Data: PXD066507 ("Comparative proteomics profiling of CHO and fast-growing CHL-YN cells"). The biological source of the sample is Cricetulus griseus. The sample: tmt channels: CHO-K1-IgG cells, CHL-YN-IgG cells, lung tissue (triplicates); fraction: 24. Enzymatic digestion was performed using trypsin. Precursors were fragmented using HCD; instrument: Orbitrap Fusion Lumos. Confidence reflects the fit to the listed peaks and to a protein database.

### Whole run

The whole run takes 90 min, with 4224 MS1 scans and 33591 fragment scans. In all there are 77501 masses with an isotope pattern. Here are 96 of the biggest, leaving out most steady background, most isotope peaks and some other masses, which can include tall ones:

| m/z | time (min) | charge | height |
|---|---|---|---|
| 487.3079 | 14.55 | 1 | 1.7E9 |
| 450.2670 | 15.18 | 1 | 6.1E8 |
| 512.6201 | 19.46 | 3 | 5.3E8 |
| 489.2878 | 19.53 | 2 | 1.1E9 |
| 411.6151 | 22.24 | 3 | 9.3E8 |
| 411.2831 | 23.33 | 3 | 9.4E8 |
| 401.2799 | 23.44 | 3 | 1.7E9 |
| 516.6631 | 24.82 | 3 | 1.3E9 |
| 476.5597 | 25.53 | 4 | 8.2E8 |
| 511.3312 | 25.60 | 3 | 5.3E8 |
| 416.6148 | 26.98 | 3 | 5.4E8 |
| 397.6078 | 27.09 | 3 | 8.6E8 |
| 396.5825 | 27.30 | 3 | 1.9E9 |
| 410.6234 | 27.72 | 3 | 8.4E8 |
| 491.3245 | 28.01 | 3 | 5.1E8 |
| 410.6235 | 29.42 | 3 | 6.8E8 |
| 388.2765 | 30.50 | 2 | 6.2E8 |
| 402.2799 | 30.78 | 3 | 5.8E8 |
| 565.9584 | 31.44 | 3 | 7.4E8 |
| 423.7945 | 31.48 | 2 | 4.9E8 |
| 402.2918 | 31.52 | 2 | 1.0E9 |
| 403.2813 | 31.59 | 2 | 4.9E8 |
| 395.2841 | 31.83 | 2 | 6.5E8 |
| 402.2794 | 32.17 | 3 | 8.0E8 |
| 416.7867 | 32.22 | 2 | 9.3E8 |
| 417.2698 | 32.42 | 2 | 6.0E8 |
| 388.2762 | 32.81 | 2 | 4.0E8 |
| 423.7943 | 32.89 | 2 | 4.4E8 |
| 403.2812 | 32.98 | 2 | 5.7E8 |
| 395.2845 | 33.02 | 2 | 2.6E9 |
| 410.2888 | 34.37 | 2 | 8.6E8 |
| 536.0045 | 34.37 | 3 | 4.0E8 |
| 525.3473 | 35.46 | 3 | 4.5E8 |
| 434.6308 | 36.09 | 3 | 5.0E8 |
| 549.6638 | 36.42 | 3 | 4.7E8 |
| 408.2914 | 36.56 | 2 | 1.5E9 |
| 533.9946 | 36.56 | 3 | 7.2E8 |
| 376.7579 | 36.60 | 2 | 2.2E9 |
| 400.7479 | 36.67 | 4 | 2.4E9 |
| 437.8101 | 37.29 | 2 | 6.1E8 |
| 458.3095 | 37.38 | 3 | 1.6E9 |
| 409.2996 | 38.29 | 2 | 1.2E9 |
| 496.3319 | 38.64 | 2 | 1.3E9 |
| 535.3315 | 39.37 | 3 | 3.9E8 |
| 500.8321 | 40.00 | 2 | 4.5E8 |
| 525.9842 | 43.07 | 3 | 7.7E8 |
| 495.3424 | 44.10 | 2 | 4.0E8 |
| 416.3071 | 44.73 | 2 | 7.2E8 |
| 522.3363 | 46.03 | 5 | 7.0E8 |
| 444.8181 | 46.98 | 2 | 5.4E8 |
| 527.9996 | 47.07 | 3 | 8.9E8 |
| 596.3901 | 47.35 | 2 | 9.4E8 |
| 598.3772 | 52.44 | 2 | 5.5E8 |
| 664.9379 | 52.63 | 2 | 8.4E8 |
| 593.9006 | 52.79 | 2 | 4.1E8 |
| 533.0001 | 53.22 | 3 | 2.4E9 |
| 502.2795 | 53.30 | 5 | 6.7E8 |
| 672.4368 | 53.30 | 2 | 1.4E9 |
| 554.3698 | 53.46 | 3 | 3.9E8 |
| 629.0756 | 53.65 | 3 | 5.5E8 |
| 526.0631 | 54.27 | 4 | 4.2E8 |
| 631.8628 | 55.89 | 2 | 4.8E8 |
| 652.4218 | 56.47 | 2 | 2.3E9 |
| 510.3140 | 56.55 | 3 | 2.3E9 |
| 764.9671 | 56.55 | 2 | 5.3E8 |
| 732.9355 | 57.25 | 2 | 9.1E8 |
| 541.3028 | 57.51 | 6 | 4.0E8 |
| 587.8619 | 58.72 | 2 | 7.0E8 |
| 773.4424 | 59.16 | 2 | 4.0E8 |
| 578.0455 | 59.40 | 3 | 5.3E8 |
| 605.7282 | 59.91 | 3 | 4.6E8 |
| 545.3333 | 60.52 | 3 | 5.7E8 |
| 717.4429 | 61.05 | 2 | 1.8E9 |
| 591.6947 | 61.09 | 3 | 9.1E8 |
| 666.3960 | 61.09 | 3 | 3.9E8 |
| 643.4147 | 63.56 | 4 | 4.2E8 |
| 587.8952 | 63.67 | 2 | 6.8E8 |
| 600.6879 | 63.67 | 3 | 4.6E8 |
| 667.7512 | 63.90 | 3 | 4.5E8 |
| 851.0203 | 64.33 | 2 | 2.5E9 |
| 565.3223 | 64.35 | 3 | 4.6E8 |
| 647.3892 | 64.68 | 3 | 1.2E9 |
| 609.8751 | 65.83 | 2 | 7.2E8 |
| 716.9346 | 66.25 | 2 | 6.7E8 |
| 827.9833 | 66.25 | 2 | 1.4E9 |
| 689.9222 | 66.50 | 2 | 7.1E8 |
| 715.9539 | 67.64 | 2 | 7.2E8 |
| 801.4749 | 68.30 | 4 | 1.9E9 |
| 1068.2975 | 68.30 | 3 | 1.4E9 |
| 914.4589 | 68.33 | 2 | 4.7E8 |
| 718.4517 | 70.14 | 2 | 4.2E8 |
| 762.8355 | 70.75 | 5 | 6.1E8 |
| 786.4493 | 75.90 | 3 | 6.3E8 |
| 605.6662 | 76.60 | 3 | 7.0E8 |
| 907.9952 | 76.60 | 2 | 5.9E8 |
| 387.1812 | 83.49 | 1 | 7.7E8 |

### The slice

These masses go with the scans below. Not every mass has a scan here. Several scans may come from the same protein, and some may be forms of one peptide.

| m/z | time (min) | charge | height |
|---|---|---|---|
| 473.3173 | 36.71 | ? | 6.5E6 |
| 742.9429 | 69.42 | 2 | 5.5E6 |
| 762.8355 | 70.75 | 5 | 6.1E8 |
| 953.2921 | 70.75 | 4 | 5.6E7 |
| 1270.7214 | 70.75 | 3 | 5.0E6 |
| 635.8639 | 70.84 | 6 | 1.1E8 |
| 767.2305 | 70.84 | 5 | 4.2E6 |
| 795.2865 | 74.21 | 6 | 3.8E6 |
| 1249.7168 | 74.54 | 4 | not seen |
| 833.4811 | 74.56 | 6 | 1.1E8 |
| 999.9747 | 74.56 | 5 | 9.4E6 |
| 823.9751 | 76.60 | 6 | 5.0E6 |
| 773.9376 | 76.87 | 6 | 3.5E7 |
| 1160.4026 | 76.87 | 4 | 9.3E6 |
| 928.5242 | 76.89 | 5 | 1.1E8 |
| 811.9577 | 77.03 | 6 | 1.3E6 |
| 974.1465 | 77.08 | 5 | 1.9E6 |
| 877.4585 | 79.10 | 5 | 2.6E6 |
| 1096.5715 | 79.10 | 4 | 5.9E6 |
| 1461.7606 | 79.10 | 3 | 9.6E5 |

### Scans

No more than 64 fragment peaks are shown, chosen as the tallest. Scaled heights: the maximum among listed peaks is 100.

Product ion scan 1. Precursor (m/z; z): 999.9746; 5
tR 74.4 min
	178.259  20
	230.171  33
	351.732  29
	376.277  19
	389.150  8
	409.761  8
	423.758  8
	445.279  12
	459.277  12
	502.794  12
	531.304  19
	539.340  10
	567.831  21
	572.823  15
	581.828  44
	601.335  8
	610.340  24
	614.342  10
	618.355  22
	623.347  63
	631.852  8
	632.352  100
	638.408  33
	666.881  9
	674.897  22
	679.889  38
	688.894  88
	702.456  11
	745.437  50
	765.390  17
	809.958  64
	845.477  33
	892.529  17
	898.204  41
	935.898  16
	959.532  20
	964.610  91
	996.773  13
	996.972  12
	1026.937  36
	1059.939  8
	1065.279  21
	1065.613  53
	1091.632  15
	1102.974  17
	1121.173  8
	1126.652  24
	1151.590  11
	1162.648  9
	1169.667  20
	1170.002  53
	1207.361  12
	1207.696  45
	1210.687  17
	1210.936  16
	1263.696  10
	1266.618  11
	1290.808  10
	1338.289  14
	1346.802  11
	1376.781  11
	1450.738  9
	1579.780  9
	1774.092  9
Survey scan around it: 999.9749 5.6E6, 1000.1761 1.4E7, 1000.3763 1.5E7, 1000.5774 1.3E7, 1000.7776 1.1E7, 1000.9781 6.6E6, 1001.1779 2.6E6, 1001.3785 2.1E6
Marked peaks: 376.277 y1; 539.340 y2; 638.408 y3; 1091.632 y7; 964.610 y12^2; 1121.173 y15^2; 1346.802 y19^2; 898.204 y19^3; 935.898 y20^3; 1026.937 y22^3; 1065.279 y23^3; 1102.974 y24^3; 1126.652 y25^3; 1169.667 y26^3; 1207.361 y27^3; 702.456 b2; 351.732 b2^2; 423.758 b4^2; 459.277 b5^2; 502.794 b6^2; 531.304 b7^2; 1162.648 b8; 581.828 b8^2; 1263.696 b9; 632.352 b9^2; 1376.781 b10; 688.894 b10^2; 745.437 b11^2; 809.958 b12^2; 845.477 b13^2; 959.532 b15^2; 1338.289 y19-NH3^2; 572.823 b8-H2O^2; 623.347 b9-H2O^2; 679.889 b10-H2O^2; 389.150 internal LDC(cam); 230.171 tag ion; 1065.613 y23^3 iso1; 1170.002 y26^3 iso1; 1207.696 y27^3 iso1
Best candidate: (tmt)-K(tmt)DGSASGTTLLEALDC(cam)ILPPTRPTDK(tmt)PLRLPLQDVYK(tmt)
Est. probability: 99%
Protein: Elongation factor 1-alpha 1 (EEF1A1, P62629)

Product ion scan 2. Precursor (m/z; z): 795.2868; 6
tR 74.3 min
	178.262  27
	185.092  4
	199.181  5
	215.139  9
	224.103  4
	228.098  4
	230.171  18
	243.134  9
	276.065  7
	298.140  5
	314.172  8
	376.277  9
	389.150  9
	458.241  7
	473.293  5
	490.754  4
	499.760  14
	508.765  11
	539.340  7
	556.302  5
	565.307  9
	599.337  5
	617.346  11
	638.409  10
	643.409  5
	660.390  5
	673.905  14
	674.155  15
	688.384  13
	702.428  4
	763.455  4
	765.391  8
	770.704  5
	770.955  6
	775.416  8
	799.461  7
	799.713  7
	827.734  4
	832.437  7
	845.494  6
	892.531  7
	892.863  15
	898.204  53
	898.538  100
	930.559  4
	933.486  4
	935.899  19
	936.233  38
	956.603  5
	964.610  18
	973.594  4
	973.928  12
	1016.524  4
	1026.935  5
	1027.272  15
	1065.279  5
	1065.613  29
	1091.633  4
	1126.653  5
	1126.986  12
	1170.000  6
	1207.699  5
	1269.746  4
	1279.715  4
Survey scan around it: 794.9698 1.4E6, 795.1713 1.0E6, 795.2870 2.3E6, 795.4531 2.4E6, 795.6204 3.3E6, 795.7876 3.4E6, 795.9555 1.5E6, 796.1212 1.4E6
Compared with scan 1, the neutral mass is about 229.16 Da lighter. Shared peaks include that scan's y3, y7, y12^2, y19^3, y20^3, y22^3, y23^3 and y25^3. Moved by the same mass: that scan's b2 to 473.293, b8 to 933.486.
Marked peaks: 376.277 y1; 539.340 y2; 638.409 y3; 1091.633 y7; 964.610 y12^2; 643.409 y12^3; 898.204 y19^3; 935.899 y20^3; 973.594 y21^3; 1026.935 y22^3; 1065.279 y23^3; 1126.653 y25^3; 473.293 b2; 617.346 b4; 688.384 b5; 775.416 b6; 832.437 b7; 933.486 b8; 599.337 b4-H2O; 458.241 b8-H2O^2; 1016.524 b9-H2O; 508.765 b9-H2O^2; 565.307 b10-H2O^2; 660.390 a5; 314.172 internal LEA; 389.150 internal LDC(cam); 230.171 tag ion; 898.538 y19^3 iso1; 936.233 y20^3 iso1; 973.928 y21^3 iso1; 1027.272 y22^3 iso1; 1126.986 y25^3 iso1
Best candidate: (tmt)-KDGSASGTTLLEALDC(cam)ILPPTRPTDK(tmt)PLRLPLQDVYK(tmt)
Est. probability: 65%
Alternatives: K(tmt)DGSASGTTLLEALDC(cam)ILPPTRPTDK(tmt)PLRLPLQDVYK(tmt), 25%
The site of the modification is ambiguous.
Protein: Elongation factor 1-alpha 1 (EEF1A1, P62629)

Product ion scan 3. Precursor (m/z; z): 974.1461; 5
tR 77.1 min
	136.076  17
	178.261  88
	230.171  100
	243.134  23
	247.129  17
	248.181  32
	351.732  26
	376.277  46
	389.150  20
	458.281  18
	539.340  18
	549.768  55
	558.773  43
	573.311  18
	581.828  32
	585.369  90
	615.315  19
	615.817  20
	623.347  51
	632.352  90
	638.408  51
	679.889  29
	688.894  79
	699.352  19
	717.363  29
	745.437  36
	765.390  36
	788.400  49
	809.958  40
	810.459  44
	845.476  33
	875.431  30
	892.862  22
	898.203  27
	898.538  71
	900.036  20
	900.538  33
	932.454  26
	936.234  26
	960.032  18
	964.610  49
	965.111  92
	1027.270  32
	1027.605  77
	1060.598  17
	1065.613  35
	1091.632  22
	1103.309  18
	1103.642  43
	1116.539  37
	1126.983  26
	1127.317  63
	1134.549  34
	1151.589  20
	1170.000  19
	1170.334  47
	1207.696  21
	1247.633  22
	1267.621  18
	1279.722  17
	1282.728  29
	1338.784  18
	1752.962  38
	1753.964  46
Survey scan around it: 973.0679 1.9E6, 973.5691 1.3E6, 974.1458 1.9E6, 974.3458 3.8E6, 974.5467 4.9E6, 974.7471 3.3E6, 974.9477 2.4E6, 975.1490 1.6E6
Marked peaks: 376.277 y1; 539.340 y2; 638.408 y3; 1091.632 y7; 900.036 y12^2; 351.732 b2^2; 581.828 b8^2; 632.352 b9^2; 688.894 b10^2; 745.437 b11^2; 809.958 b12^2; 845.476 b13^2; 573.311 b8-NH3^2; 623.347 b9-H2O^2; 679.889 b10-H2O^2; 389.150 internal LDC(cam); 136.076 imm(Y); 230.171 tag ion; 810.459 b12^2 iso1; 900.538 y12^2 iso1
Best candidate: (tmt)-K(tmt)DGSASGTTLLEALDC(cam)ILPPTRPTDK(succ)PLRLPLQDVYK(tmt)
Est. probability: 30%
Protein: Elongation factor 1-alpha 1 (EEF1A1, P62629), if the peptide is right

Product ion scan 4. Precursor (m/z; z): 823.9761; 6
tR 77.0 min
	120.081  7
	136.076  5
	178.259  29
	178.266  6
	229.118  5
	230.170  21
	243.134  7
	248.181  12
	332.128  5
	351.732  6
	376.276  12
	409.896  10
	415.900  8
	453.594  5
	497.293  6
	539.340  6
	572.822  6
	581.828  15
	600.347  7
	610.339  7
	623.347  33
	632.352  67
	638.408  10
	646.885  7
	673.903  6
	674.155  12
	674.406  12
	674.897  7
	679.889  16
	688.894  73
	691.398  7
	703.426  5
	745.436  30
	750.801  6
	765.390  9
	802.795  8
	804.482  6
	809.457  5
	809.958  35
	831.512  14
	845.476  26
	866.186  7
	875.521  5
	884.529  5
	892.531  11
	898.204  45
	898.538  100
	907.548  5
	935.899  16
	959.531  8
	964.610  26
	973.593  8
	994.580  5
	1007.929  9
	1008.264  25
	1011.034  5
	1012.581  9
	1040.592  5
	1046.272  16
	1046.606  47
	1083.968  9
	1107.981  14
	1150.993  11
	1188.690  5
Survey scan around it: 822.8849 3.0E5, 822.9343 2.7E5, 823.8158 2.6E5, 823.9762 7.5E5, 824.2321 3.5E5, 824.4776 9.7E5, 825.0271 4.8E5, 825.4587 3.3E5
Relative to scan 1, this peptide measures about 57.02 Da lighter. The peaks in common include that scan's b13^2, b15^2, y1, y2, y3, y12^2, y19^3 and y20^3. Moved by the same mass, divided by the ion's charge: scan 1's y22^3 to 1007.929, y23^3 to 1046.272, y24^3 to 1083.968.
Marked peaks: 376.276 y1; 539.340 y2; 638.408 y3; 994.580 y6; 964.610 y12^2; 898.204 y19^3; 935.899 y20^3; 973.593 y21^3; 1007.929 y22^3; 1046.272 y23^3; 1083.968 y24^3; 351.732 b2^2; 581.828 b8^2; 632.352 b9^2; 688.894 b10^2; 745.436 b11^2; 809.958 b12^2; 845.476 b13^2; 959.531 b15^2; 1011.034 b16^2; 572.822 b8-H2O^2; 623.347 b9-H2O^2; 679.889 b10-H2O^2; 229.118 internal LD; 243.134 internal LE; 332.128 internal LDC; 136.076 imm(Y); 230.170 tag ion; 898.538 y19^3 iso1; 1008.264 y22^3 iso1; 1046.606 y23^3 iso1
Best candidate: (tmt)-K(tmt)DGSASGTTLLEALDCILPPTRPTDK(tmt)PLRLPLQDVYK(tmt)
Est. probability: 90%
Protein: Elongation factor 1-alpha 1 (EEF1A1, P62629)

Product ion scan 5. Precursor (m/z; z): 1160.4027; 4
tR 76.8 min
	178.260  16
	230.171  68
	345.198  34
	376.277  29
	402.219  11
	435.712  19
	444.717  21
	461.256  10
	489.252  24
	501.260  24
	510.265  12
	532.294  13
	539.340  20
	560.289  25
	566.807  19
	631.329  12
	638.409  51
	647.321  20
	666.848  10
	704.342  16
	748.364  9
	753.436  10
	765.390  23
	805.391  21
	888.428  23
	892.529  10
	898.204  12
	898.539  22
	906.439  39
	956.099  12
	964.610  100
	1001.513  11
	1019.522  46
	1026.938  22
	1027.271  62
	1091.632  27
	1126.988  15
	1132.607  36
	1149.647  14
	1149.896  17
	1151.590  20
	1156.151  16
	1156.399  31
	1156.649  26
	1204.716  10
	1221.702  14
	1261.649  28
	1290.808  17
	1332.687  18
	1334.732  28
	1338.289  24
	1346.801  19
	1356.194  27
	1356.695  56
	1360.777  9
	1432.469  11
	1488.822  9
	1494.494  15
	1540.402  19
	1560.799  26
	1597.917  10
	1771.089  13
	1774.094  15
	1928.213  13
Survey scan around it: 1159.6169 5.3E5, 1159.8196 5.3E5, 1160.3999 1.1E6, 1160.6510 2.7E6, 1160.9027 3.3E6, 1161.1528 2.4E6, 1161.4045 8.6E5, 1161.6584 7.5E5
Compared with scan 4, this peptide measures about 300.23 Da lighter. The peaks in common include that scan's y1, y2, y3, y12^2 and y19^3.
Marked peaks: 376.277 y1; 539.340 y2; 638.409 y3; 753.436 y4; 1091.632 y7; 1204.716 y8; 1928.213 y12; 964.610 y12^2; 1346.801 y19^2; 898.204 y19^3; 1026.938 y22^3; 345.198 b1; 402.219 b2; 489.252 b3; 560.289 b4; 647.321 b5; 704.342 b6; 805.391 b7; 906.439 b8; 1019.522 b9; 1132.607 b10; 1261.649 b11; 1332.687 b12; 1560.799 b14; 1356.194 b24^2; 956.099 y12-NH3^2; 1338.289 y19-NH3^2; 888.428 b8-H2O; 1001.513 b9-H2O; 461.256 a3; 532.294 a4; 1156.151 p-NH3^4; 230.171 tag ion; 898.539 y19^3 iso1; 1027.271 y22^3 iso1; 1156.399 p-NH3^4 iso1; 1156.649 p-NH3^4 iso2; 1356.695 b24^2 iso1
Best candidate: (tmt)-DGSASGTTLLEALDC(cam)ILPPTRPTDK(tmt)PLRLPLQDVYK(tmt)
Est. probability: 99%
Protein: Elongation factor 1-alpha 1 (EEF1A1, P62629)

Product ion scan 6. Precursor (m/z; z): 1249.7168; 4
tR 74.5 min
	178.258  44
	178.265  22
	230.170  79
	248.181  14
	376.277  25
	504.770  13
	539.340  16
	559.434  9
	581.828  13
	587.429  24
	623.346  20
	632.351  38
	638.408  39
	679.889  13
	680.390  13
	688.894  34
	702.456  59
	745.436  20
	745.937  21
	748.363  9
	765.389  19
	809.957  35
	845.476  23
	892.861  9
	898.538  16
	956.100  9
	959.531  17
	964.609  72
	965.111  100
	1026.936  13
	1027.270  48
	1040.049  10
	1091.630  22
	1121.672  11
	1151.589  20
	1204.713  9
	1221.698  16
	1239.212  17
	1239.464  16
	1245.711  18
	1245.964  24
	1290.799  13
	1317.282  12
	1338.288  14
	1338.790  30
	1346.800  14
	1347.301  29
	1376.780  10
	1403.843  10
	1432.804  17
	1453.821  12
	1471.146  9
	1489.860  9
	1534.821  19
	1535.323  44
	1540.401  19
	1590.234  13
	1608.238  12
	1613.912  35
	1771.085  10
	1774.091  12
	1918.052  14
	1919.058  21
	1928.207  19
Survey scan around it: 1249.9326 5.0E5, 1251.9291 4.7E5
Same neutral mass as scan 1, in a different charge state and at about the same time. Recurring here: that scan's b15^2, y1, y2, y3, y7, y12^2, y19^2 and y22^3.
Marked peaks: 376.277 y1; 539.340 y2; 638.408 y3; 1091.630 y7; 1204.713 y8; 1928.207 y12; 964.609 y12^2; 1346.800 y19^2; 1026.936 y22^3; 587.429 b1; 702.456 b2; 581.828 b8^2; 632.351 b9^2; 1376.780 b10; 688.894 b10^2; 1489.860 b11; 745.436 b11^2; 809.957 b12^2; 845.476 b13^2; 1918.052 b15; 959.531 b15^2; 1534.821 b25^2; 956.100 y12-NH3^2; 1338.288 y19-NH3^2; 623.346 b9-H2O^2; 679.889 b10-H2O^2; 559.434 a1; 230.170 tag ion; 680.390 b10-H2O^2 iso1; 745.937 b11^2 iso1; 965.111 y12^2 iso1; 1338.790 y19-NH3^2 iso1; 1347.301 y19^2 iso1; 1535.323 b25^2 iso1; 1919.058 b15 iso1
Best candidate: (tmt)-K(tmt)DGSASGTTLLEALDC(cam)ILPPTRPTDK(tmt)PLRLPLQDVYK(tmt)
Est. probability: 90%
Protein: Elongation factor 1-alpha 1 (EEF1A1, P62629)

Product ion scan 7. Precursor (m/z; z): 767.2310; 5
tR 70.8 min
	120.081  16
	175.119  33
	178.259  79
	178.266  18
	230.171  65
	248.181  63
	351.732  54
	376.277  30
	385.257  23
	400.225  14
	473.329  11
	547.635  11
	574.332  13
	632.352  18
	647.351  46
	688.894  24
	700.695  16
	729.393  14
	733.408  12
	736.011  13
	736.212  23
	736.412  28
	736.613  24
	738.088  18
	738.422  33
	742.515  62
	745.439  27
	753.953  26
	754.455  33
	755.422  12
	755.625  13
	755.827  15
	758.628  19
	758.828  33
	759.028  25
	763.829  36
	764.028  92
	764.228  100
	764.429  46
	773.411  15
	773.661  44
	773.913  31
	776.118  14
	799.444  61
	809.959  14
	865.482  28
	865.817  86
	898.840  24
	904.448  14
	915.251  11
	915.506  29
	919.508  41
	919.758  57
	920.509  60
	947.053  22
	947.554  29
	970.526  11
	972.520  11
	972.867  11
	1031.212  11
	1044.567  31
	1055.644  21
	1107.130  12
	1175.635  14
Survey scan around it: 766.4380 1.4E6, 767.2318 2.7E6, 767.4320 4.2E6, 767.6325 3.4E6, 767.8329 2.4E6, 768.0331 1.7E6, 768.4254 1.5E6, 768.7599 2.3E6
Marked peaks: 175.119 y1; 385.257 y3; 742.515 y4; 1055.644 y7; 753.953 y11^2; 947.053 y14^2; 351.732 b2^2; 632.352 b9^2; 688.894 b10^2; 745.439 b11^2; 970.526 b15^2; 1044.567 b7-NH3; 763.829 p-NH3^5; 230.171 tag ion; 754.455 y11^2 iso1; 764.028 p-NH3^5 iso1; 764.228 p-NH3^5 iso2; 764.429 p-NH3^5 iso3; 947.554 y14^2 iso1
Best candidate: (tmt)-K(tmt)DGSASGTTLLEALDC(cam)ILPPTRPTDK(tmt)PLR and a sodium ion in place of a proton (+21.982 Da), position not fixed by the fragments
Est. probability: 40%
Protein: Elongation factor 1-alpha 1 (EEF1A1, P62629), if the peptide is right

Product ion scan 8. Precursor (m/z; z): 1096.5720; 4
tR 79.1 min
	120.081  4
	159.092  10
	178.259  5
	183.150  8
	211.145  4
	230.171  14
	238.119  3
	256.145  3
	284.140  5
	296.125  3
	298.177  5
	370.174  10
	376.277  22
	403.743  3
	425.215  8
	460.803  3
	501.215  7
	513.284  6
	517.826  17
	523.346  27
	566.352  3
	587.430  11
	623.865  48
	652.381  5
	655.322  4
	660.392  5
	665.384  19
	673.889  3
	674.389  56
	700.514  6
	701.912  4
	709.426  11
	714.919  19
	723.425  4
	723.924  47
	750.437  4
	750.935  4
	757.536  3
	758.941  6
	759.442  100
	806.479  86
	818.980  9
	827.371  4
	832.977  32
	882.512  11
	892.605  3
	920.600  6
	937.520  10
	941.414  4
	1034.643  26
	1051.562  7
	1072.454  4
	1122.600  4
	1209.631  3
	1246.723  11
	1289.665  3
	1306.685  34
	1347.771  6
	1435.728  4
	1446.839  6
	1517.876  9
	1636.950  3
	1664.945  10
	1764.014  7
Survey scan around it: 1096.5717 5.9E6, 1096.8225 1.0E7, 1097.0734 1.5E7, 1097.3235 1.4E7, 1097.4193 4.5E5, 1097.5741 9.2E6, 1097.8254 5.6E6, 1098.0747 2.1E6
Marked peaks: 376.277 y1; 523.346 y2; 709.426 y3; 806.479 y4; 403.743 y4^2; 937.520 y5; 1051.562 y6; 1122.600 y7; 1209.631 y8; 1306.685 y9; 1435.728 y10; 587.430 b1; 700.514 b2; 757.536 b3; 920.600 b4; 460.803 b4^2; 1034.643 b5; 517.826 b5^2; 566.352 b6^2; 1246.723 b7; 623.865 b7^2; 1347.771 b8; 674.389 b8^2; 1446.839 b9; 723.924 b9^2; 1517.876 b10; 759.442 b10^2; 1664.945 b11; 832.977 b11^2; 1764.014 b12; 882.512 b12^2; 1289.665 y9-NH3; 665.384 b8-H2O^2; 714.919 b9-H2O^2; 750.437 b10-H2O^2; 750.935 b10-NH3^2; 892.605 a4; 1636.950 a11; 183.150 internal PI-CO; 211.145 internal PI; 256.145 internal PW-CO; 284.140 internal PW; 298.177 internal PIS; 370.174 internal PSAN; 501.215 internal PSANM; 655.322 internal PISGWN; 120.081 imm(F); 159.092 imm(W); 230.171 tag ion
Best candidate: (tmt)-K(tmt)IGYNPDTVAFVPISGWNGDNMLEPSANMPWFK(tmt)
Est. probability: 99%
Protein: Elongation factor 1-alpha 1 (EEF1A1, P62629)

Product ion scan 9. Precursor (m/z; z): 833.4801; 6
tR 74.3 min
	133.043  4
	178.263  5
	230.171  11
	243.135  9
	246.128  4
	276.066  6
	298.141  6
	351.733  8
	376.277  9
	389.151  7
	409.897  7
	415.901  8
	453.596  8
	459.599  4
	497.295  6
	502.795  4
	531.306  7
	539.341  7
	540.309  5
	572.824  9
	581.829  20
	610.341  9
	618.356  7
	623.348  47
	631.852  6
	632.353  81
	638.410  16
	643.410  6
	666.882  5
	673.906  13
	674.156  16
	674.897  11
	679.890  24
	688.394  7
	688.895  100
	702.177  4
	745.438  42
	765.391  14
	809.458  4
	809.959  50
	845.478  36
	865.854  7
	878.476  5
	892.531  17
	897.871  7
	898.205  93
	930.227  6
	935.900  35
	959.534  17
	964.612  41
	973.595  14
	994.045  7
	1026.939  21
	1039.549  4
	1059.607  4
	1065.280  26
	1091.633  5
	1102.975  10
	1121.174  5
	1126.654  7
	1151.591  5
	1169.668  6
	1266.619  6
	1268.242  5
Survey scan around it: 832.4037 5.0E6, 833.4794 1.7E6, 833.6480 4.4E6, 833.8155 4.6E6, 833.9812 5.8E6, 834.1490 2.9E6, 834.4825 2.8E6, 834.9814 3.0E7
The same neutral mass as scan 1, in a different charge state and at about the same time. The peaks in common include that scan's y15^2, y19^3, y20^3, y22^3, y23^3, y24^3, y25^3 and y26^3.
Marked peaks: 376.277 y1; 539.341 y2; 638.410 y3; 1091.633 y7; 964.612 y12^2; 643.410 y12^3; 1121.174 y15^2; 865.854 y18^3; 898.205 y19^3; 935.900 y20^3; 973.595 y21^3; 1026.939 y22^3; 1065.280 y23^3; 1102.975 y24^3; 1126.654 y25^3; 1169.668 y26^3; 351.733 b2^2; 502.795 b6^2; 531.306 b7^2; 581.829 b8^2; 632.353 b9^2; 688.895 b10^2; 745.438 b11^2; 809.959 b12^2; 845.478 b13^2; 959.534 b15^2; 1039.549 b16^2; 572.824 b8-H2O^2; 623.348 b9-H2O^2; 679.890 b10-H2O^2; 243.135 internal LE; 276.066 internal DC(cam); 389.151 internal LDC(cam); 133.043 imm(C(cam)); 230.171 tag ion
Best candidate: (tmt)-K(tmt)DGSASGTTLLEALDC(cam)ILPPTRPTDK(tmt)PLRLPLQDVYK(tmt)
Est. probability: 99%
Protein: Elongation factor 1-alpha 1 (EEF1A1, P62629)

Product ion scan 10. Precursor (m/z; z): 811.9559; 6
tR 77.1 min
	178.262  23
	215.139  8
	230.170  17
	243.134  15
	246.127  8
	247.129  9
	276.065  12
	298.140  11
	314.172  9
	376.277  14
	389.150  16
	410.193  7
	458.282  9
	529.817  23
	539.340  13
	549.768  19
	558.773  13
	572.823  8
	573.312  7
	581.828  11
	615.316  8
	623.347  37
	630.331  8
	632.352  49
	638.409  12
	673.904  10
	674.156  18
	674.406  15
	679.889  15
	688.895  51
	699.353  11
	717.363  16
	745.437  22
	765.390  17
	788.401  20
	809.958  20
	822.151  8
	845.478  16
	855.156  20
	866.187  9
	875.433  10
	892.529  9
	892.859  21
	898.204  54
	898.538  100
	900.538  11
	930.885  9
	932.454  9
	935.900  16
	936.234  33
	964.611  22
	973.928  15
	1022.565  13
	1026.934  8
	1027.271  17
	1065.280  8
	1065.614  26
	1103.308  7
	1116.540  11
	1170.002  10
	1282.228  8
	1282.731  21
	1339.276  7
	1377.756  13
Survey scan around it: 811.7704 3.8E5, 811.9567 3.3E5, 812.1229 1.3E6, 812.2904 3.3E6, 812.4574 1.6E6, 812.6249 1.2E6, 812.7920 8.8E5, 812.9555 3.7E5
Marked peaks: 376.277 y1; 539.340 y2; 638.409 y3; 964.611 y12^2; 898.204 y19^3; 935.900 y20^3; 1026.934 y22^3; 1065.280 y23^3; 458.282 b1; 573.312 b2; 630.331 b3; 717.363 b4; 788.401 b5; 875.433 b6; 932.454 b7; 699.353 b4-H2O; 1116.540 b9-H2O; 558.773 b9-H2O^2; 615.316 b10-H2O^2; 314.172 internal LEA; 389.150 internal LDC(cam); 230.170 tag ion; 898.538 y19^3 iso1; 936.234 y20^3 iso1; 1027.271 y22^3 iso1; 1065.614 y23^3 iso1
Best candidate: (tmt)-K(succ)DGSASGTTLLEALDC(cam)ILPPTRPTDK(tmt)PLRLPLQDVYK(tmt)
Est. probability: 40%
Protein: Elongation factor 1-alpha 1 (EEF1A1, P62629), if the peptide is right

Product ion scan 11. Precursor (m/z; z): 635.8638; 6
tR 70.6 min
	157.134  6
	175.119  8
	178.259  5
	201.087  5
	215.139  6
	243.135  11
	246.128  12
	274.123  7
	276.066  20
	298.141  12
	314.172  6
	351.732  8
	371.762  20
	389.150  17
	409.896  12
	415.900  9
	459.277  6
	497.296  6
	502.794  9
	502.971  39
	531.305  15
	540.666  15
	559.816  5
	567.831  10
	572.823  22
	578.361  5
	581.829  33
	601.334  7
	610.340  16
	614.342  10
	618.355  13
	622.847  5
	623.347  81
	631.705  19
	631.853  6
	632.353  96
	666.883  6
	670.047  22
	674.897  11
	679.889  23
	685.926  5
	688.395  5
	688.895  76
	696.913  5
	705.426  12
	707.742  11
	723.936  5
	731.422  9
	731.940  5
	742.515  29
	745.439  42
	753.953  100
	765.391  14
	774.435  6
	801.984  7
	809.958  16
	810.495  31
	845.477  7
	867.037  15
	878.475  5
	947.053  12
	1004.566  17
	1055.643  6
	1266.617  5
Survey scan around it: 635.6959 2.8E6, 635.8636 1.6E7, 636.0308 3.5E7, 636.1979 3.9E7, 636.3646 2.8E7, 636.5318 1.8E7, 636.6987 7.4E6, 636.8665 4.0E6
Compared with scan 4, the neutral mass is about 1128.67 Da lighter. Recurring here: scan 4's b2^2, b8^2, b9^2, b10^2, b11^2, b12^2 and b13^2. Moved by the same mass, divided by the ion's charge: scan 4's y22^3 to 631.705 (y14^3 here), y23^3 to 670.047 (y15^3 here), y24^3 to 707.742 (y16^3 here).
Marked peaks: 175.119 y1; 742.515 y4; 371.762 y4^2; 1055.643 y7; 705.426 y10^2; 753.953 y11^2; 502.971 y11^3; 810.495 y12^2; 540.666 y12^3; 867.037 y13^2; 578.361 y13^3; 947.053 y14^2; 631.705 y14^3; 670.047 y15^3; 707.742 y16^3; 731.422 y17^3; 774.435 y18^3; 351.732 b2^2; 459.277 b5^2; 502.794 b6^2; 531.305 b7^2; 581.829 b8^2; 632.353 b9^2; 688.895 b10^2; 745.439 b11^2; 809.958 b12^2; 845.477 b13^2; 696.913 y10-NH3^2; 801.984 y12-NH3^2; 572.823 b8-H2O^2; 623.347 b9-H2O^2; 679.889 b10-H2O^2; 201.087 internal EA; 215.139 internal TL; 243.135 internal LE; 246.128 internal C(cam)I-CO; 274.123 internal C(cam)I; 276.066 internal DC(cam); 314.172 internal LEA; 389.150 internal LDC(cam)
Best candidate: (tmt)-K(tmt)DGSASGTTLLEALDC(cam)ILPPTRPTDK(tmt)PLR
Est. probability: 99%
Protein: Elongation factor 1-alpha 1 (EEF1A1, P62629)

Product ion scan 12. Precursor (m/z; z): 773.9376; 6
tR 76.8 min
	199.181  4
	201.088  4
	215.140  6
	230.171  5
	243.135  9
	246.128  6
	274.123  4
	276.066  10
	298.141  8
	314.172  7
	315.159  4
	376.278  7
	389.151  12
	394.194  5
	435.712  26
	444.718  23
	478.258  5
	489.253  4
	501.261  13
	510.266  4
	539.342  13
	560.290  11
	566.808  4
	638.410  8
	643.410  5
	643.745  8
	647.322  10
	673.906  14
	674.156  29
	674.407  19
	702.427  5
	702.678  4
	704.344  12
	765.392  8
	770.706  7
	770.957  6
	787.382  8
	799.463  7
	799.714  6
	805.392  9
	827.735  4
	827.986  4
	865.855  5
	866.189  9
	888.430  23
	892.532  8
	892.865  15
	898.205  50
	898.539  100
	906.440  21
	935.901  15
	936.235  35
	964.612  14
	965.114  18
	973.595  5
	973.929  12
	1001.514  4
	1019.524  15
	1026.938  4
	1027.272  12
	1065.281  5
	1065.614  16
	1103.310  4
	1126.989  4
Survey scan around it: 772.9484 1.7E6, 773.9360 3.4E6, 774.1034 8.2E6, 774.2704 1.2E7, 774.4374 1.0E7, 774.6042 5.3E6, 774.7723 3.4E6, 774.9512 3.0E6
The same neutral mass as scan 5, at another charge and at about the same time. Shared peaks include that scan's b8, b9, y1, y2, y3, y12^2, y19^3 and y22^3.
Marked peaks: 376.278 y1; 539.342 y2; 638.410 y3; 964.612 y12^2; 643.410 y12^3; 865.855 y18^3; 898.205 y19^3; 935.901 y20^3; 973.595 y21^3; 1026.938 y22^3; 1065.281 y23^3; 489.253 b3; 560.290 b4; 647.322 b5; 704.344 b6; 805.392 b7; 906.440 b8; 1019.524 b9; 787.382 b7-H2O; 888.430 b8-H2O; 1001.514 b9-H2O; 314.172 internal LEA; 389.151 internal LDC(cam); 230.171 tag ion; 643.745 y12^3 iso1; 866.189 y18^3 iso1; 898.539 y19^3 iso1; 936.235 y20^3 iso1; 965.114 y12^2 iso1; 973.929 y21^3 iso1; 1027.272 y22^3 iso1; 1065.614 y23^3 iso1
Best candidate: (tmt)-DGSASGTTLLEALDC(cam)ILPPTRPTDK(tmt)PLRLPLQDVYK(tmt)
Est. probability: 90%
Protein: Elongation factor 1-alpha 1 (EEF1A1, P62629)

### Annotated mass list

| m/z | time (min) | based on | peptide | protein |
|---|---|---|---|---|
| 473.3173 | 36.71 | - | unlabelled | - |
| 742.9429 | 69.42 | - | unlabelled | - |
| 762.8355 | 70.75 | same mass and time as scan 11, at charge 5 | (tmt)-K(tmt)DGSASGTTLLEALDC(cam)ILPPTRPTDK(tmt)PLR | EEF1A1 |
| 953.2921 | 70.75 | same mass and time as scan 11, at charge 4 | (tmt)-K(tmt)DGSASGTTLLEALDC(cam)ILPPTRPTDK(tmt)PLR | EEF1A1 |
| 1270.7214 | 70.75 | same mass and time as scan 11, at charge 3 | (tmt)-K(tmt)DGSASGTTLLEALDC(cam)ILPPTRPTDK(tmt)PLR | EEF1A1 |
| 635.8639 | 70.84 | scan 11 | (tmt)-K(tmt)DGSASGTTLLEALDC(cam)ILPPTRPTDK(tmt)PLR | EEF1A1 |
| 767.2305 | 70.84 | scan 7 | (tmt)-K(tmt)DGSASGTTLLEALDC(cam)ILPPTRPTDK(tmt)PLR + a sodium ion in place of a proton (+21.982 Da) (site open) (only a guess) | EEF1A1, if the peptide is right |
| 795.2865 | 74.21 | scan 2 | (tmt)-KDGSASGTTLLEALDC(cam)ILPPTRPTDK(tmt)PLRLPLQDVYK(tmt) (site uncertain) | EEF1A1 |
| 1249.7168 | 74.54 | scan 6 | (tmt)-K(tmt)DGSASGTTLLEALDC(cam)ILPPTRPTDK(tmt)PLRLPLQDVYK(tmt) | EEF1A1 |
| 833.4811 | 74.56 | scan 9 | (tmt)-K(tmt)DGSASGTTLLEALDC(cam)ILPPTRPTDK(tmt)PLRLPLQDVYK(tmt) | EEF1A1 |
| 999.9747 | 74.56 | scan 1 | (tmt)-K(tmt)DGSASGTTLLEALDC(cam)ILPPTRPTDK(tmt)PLRLPLQDVYK(tmt) | EEF1A1 |
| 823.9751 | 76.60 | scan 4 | (tmt)-K(tmt)DGSASGTTLLEALDCILPPTRPTDK(tmt)PLRLPLQDVYK(tmt) | EEF1A1 |
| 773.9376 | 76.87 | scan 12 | (tmt)-DGSASGTTLLEALDC(cam)ILPPTRPTDK(tmt)PLRLPLQDVYK(tmt) | EEF1A1 |
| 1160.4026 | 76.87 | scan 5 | (tmt)-DGSASGTTLLEALDC(cam)ILPPTRPTDK(tmt)PLRLPLQDVYK(tmt) | EEF1A1 |
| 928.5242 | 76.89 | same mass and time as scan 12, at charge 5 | (tmt)-DGSASGTTLLEALDC(cam)ILPPTRPTDK(tmt)PLRLPLQDVYK(tmt) | EEF1A1 |
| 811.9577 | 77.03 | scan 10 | (tmt)-K(succ)DGSASGTTLLEALDC(cam)ILPPTRPTDK(tmt)PLRLPLQDVYK(tmt) (only a guess) | EEF1A1, if the peptide is right |
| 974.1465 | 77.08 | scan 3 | (tmt)-K(tmt)DGSASGTTLLEALDC(cam)ILPPTRPTDK(succ)PLRLPLQDVYK(tmt) (only a guess) | EEF1A1, if the peptide is right |
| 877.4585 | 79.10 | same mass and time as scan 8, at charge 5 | (tmt)-K(tmt)IGYNPDTVAFVPISGWNGDNMLEPSANMPWFK(tmt) | EEF1A1 |
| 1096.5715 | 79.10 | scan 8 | (tmt)-K(tmt)IGYNPDTVAFVPISGWNGDNMLEPSANMPWFK(tmt) | EEF1A1 |
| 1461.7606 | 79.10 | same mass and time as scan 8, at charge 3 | (tmt)-K(tmt)IGYNPDTVAFVPISGWNGDNMLEPSANMPWFK(tmt) | EEF1A1 |

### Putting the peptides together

- Scans 1, 2, 4, 5, 6, 8, 9, 11 and 12: 4 peptides of Elongation factor 1-alpha 1 (EEF1A1, P62629). These scans cover residues 180-212 and 219-255 of its 462 residues. Scans 3, 7 and 10 may belong here too.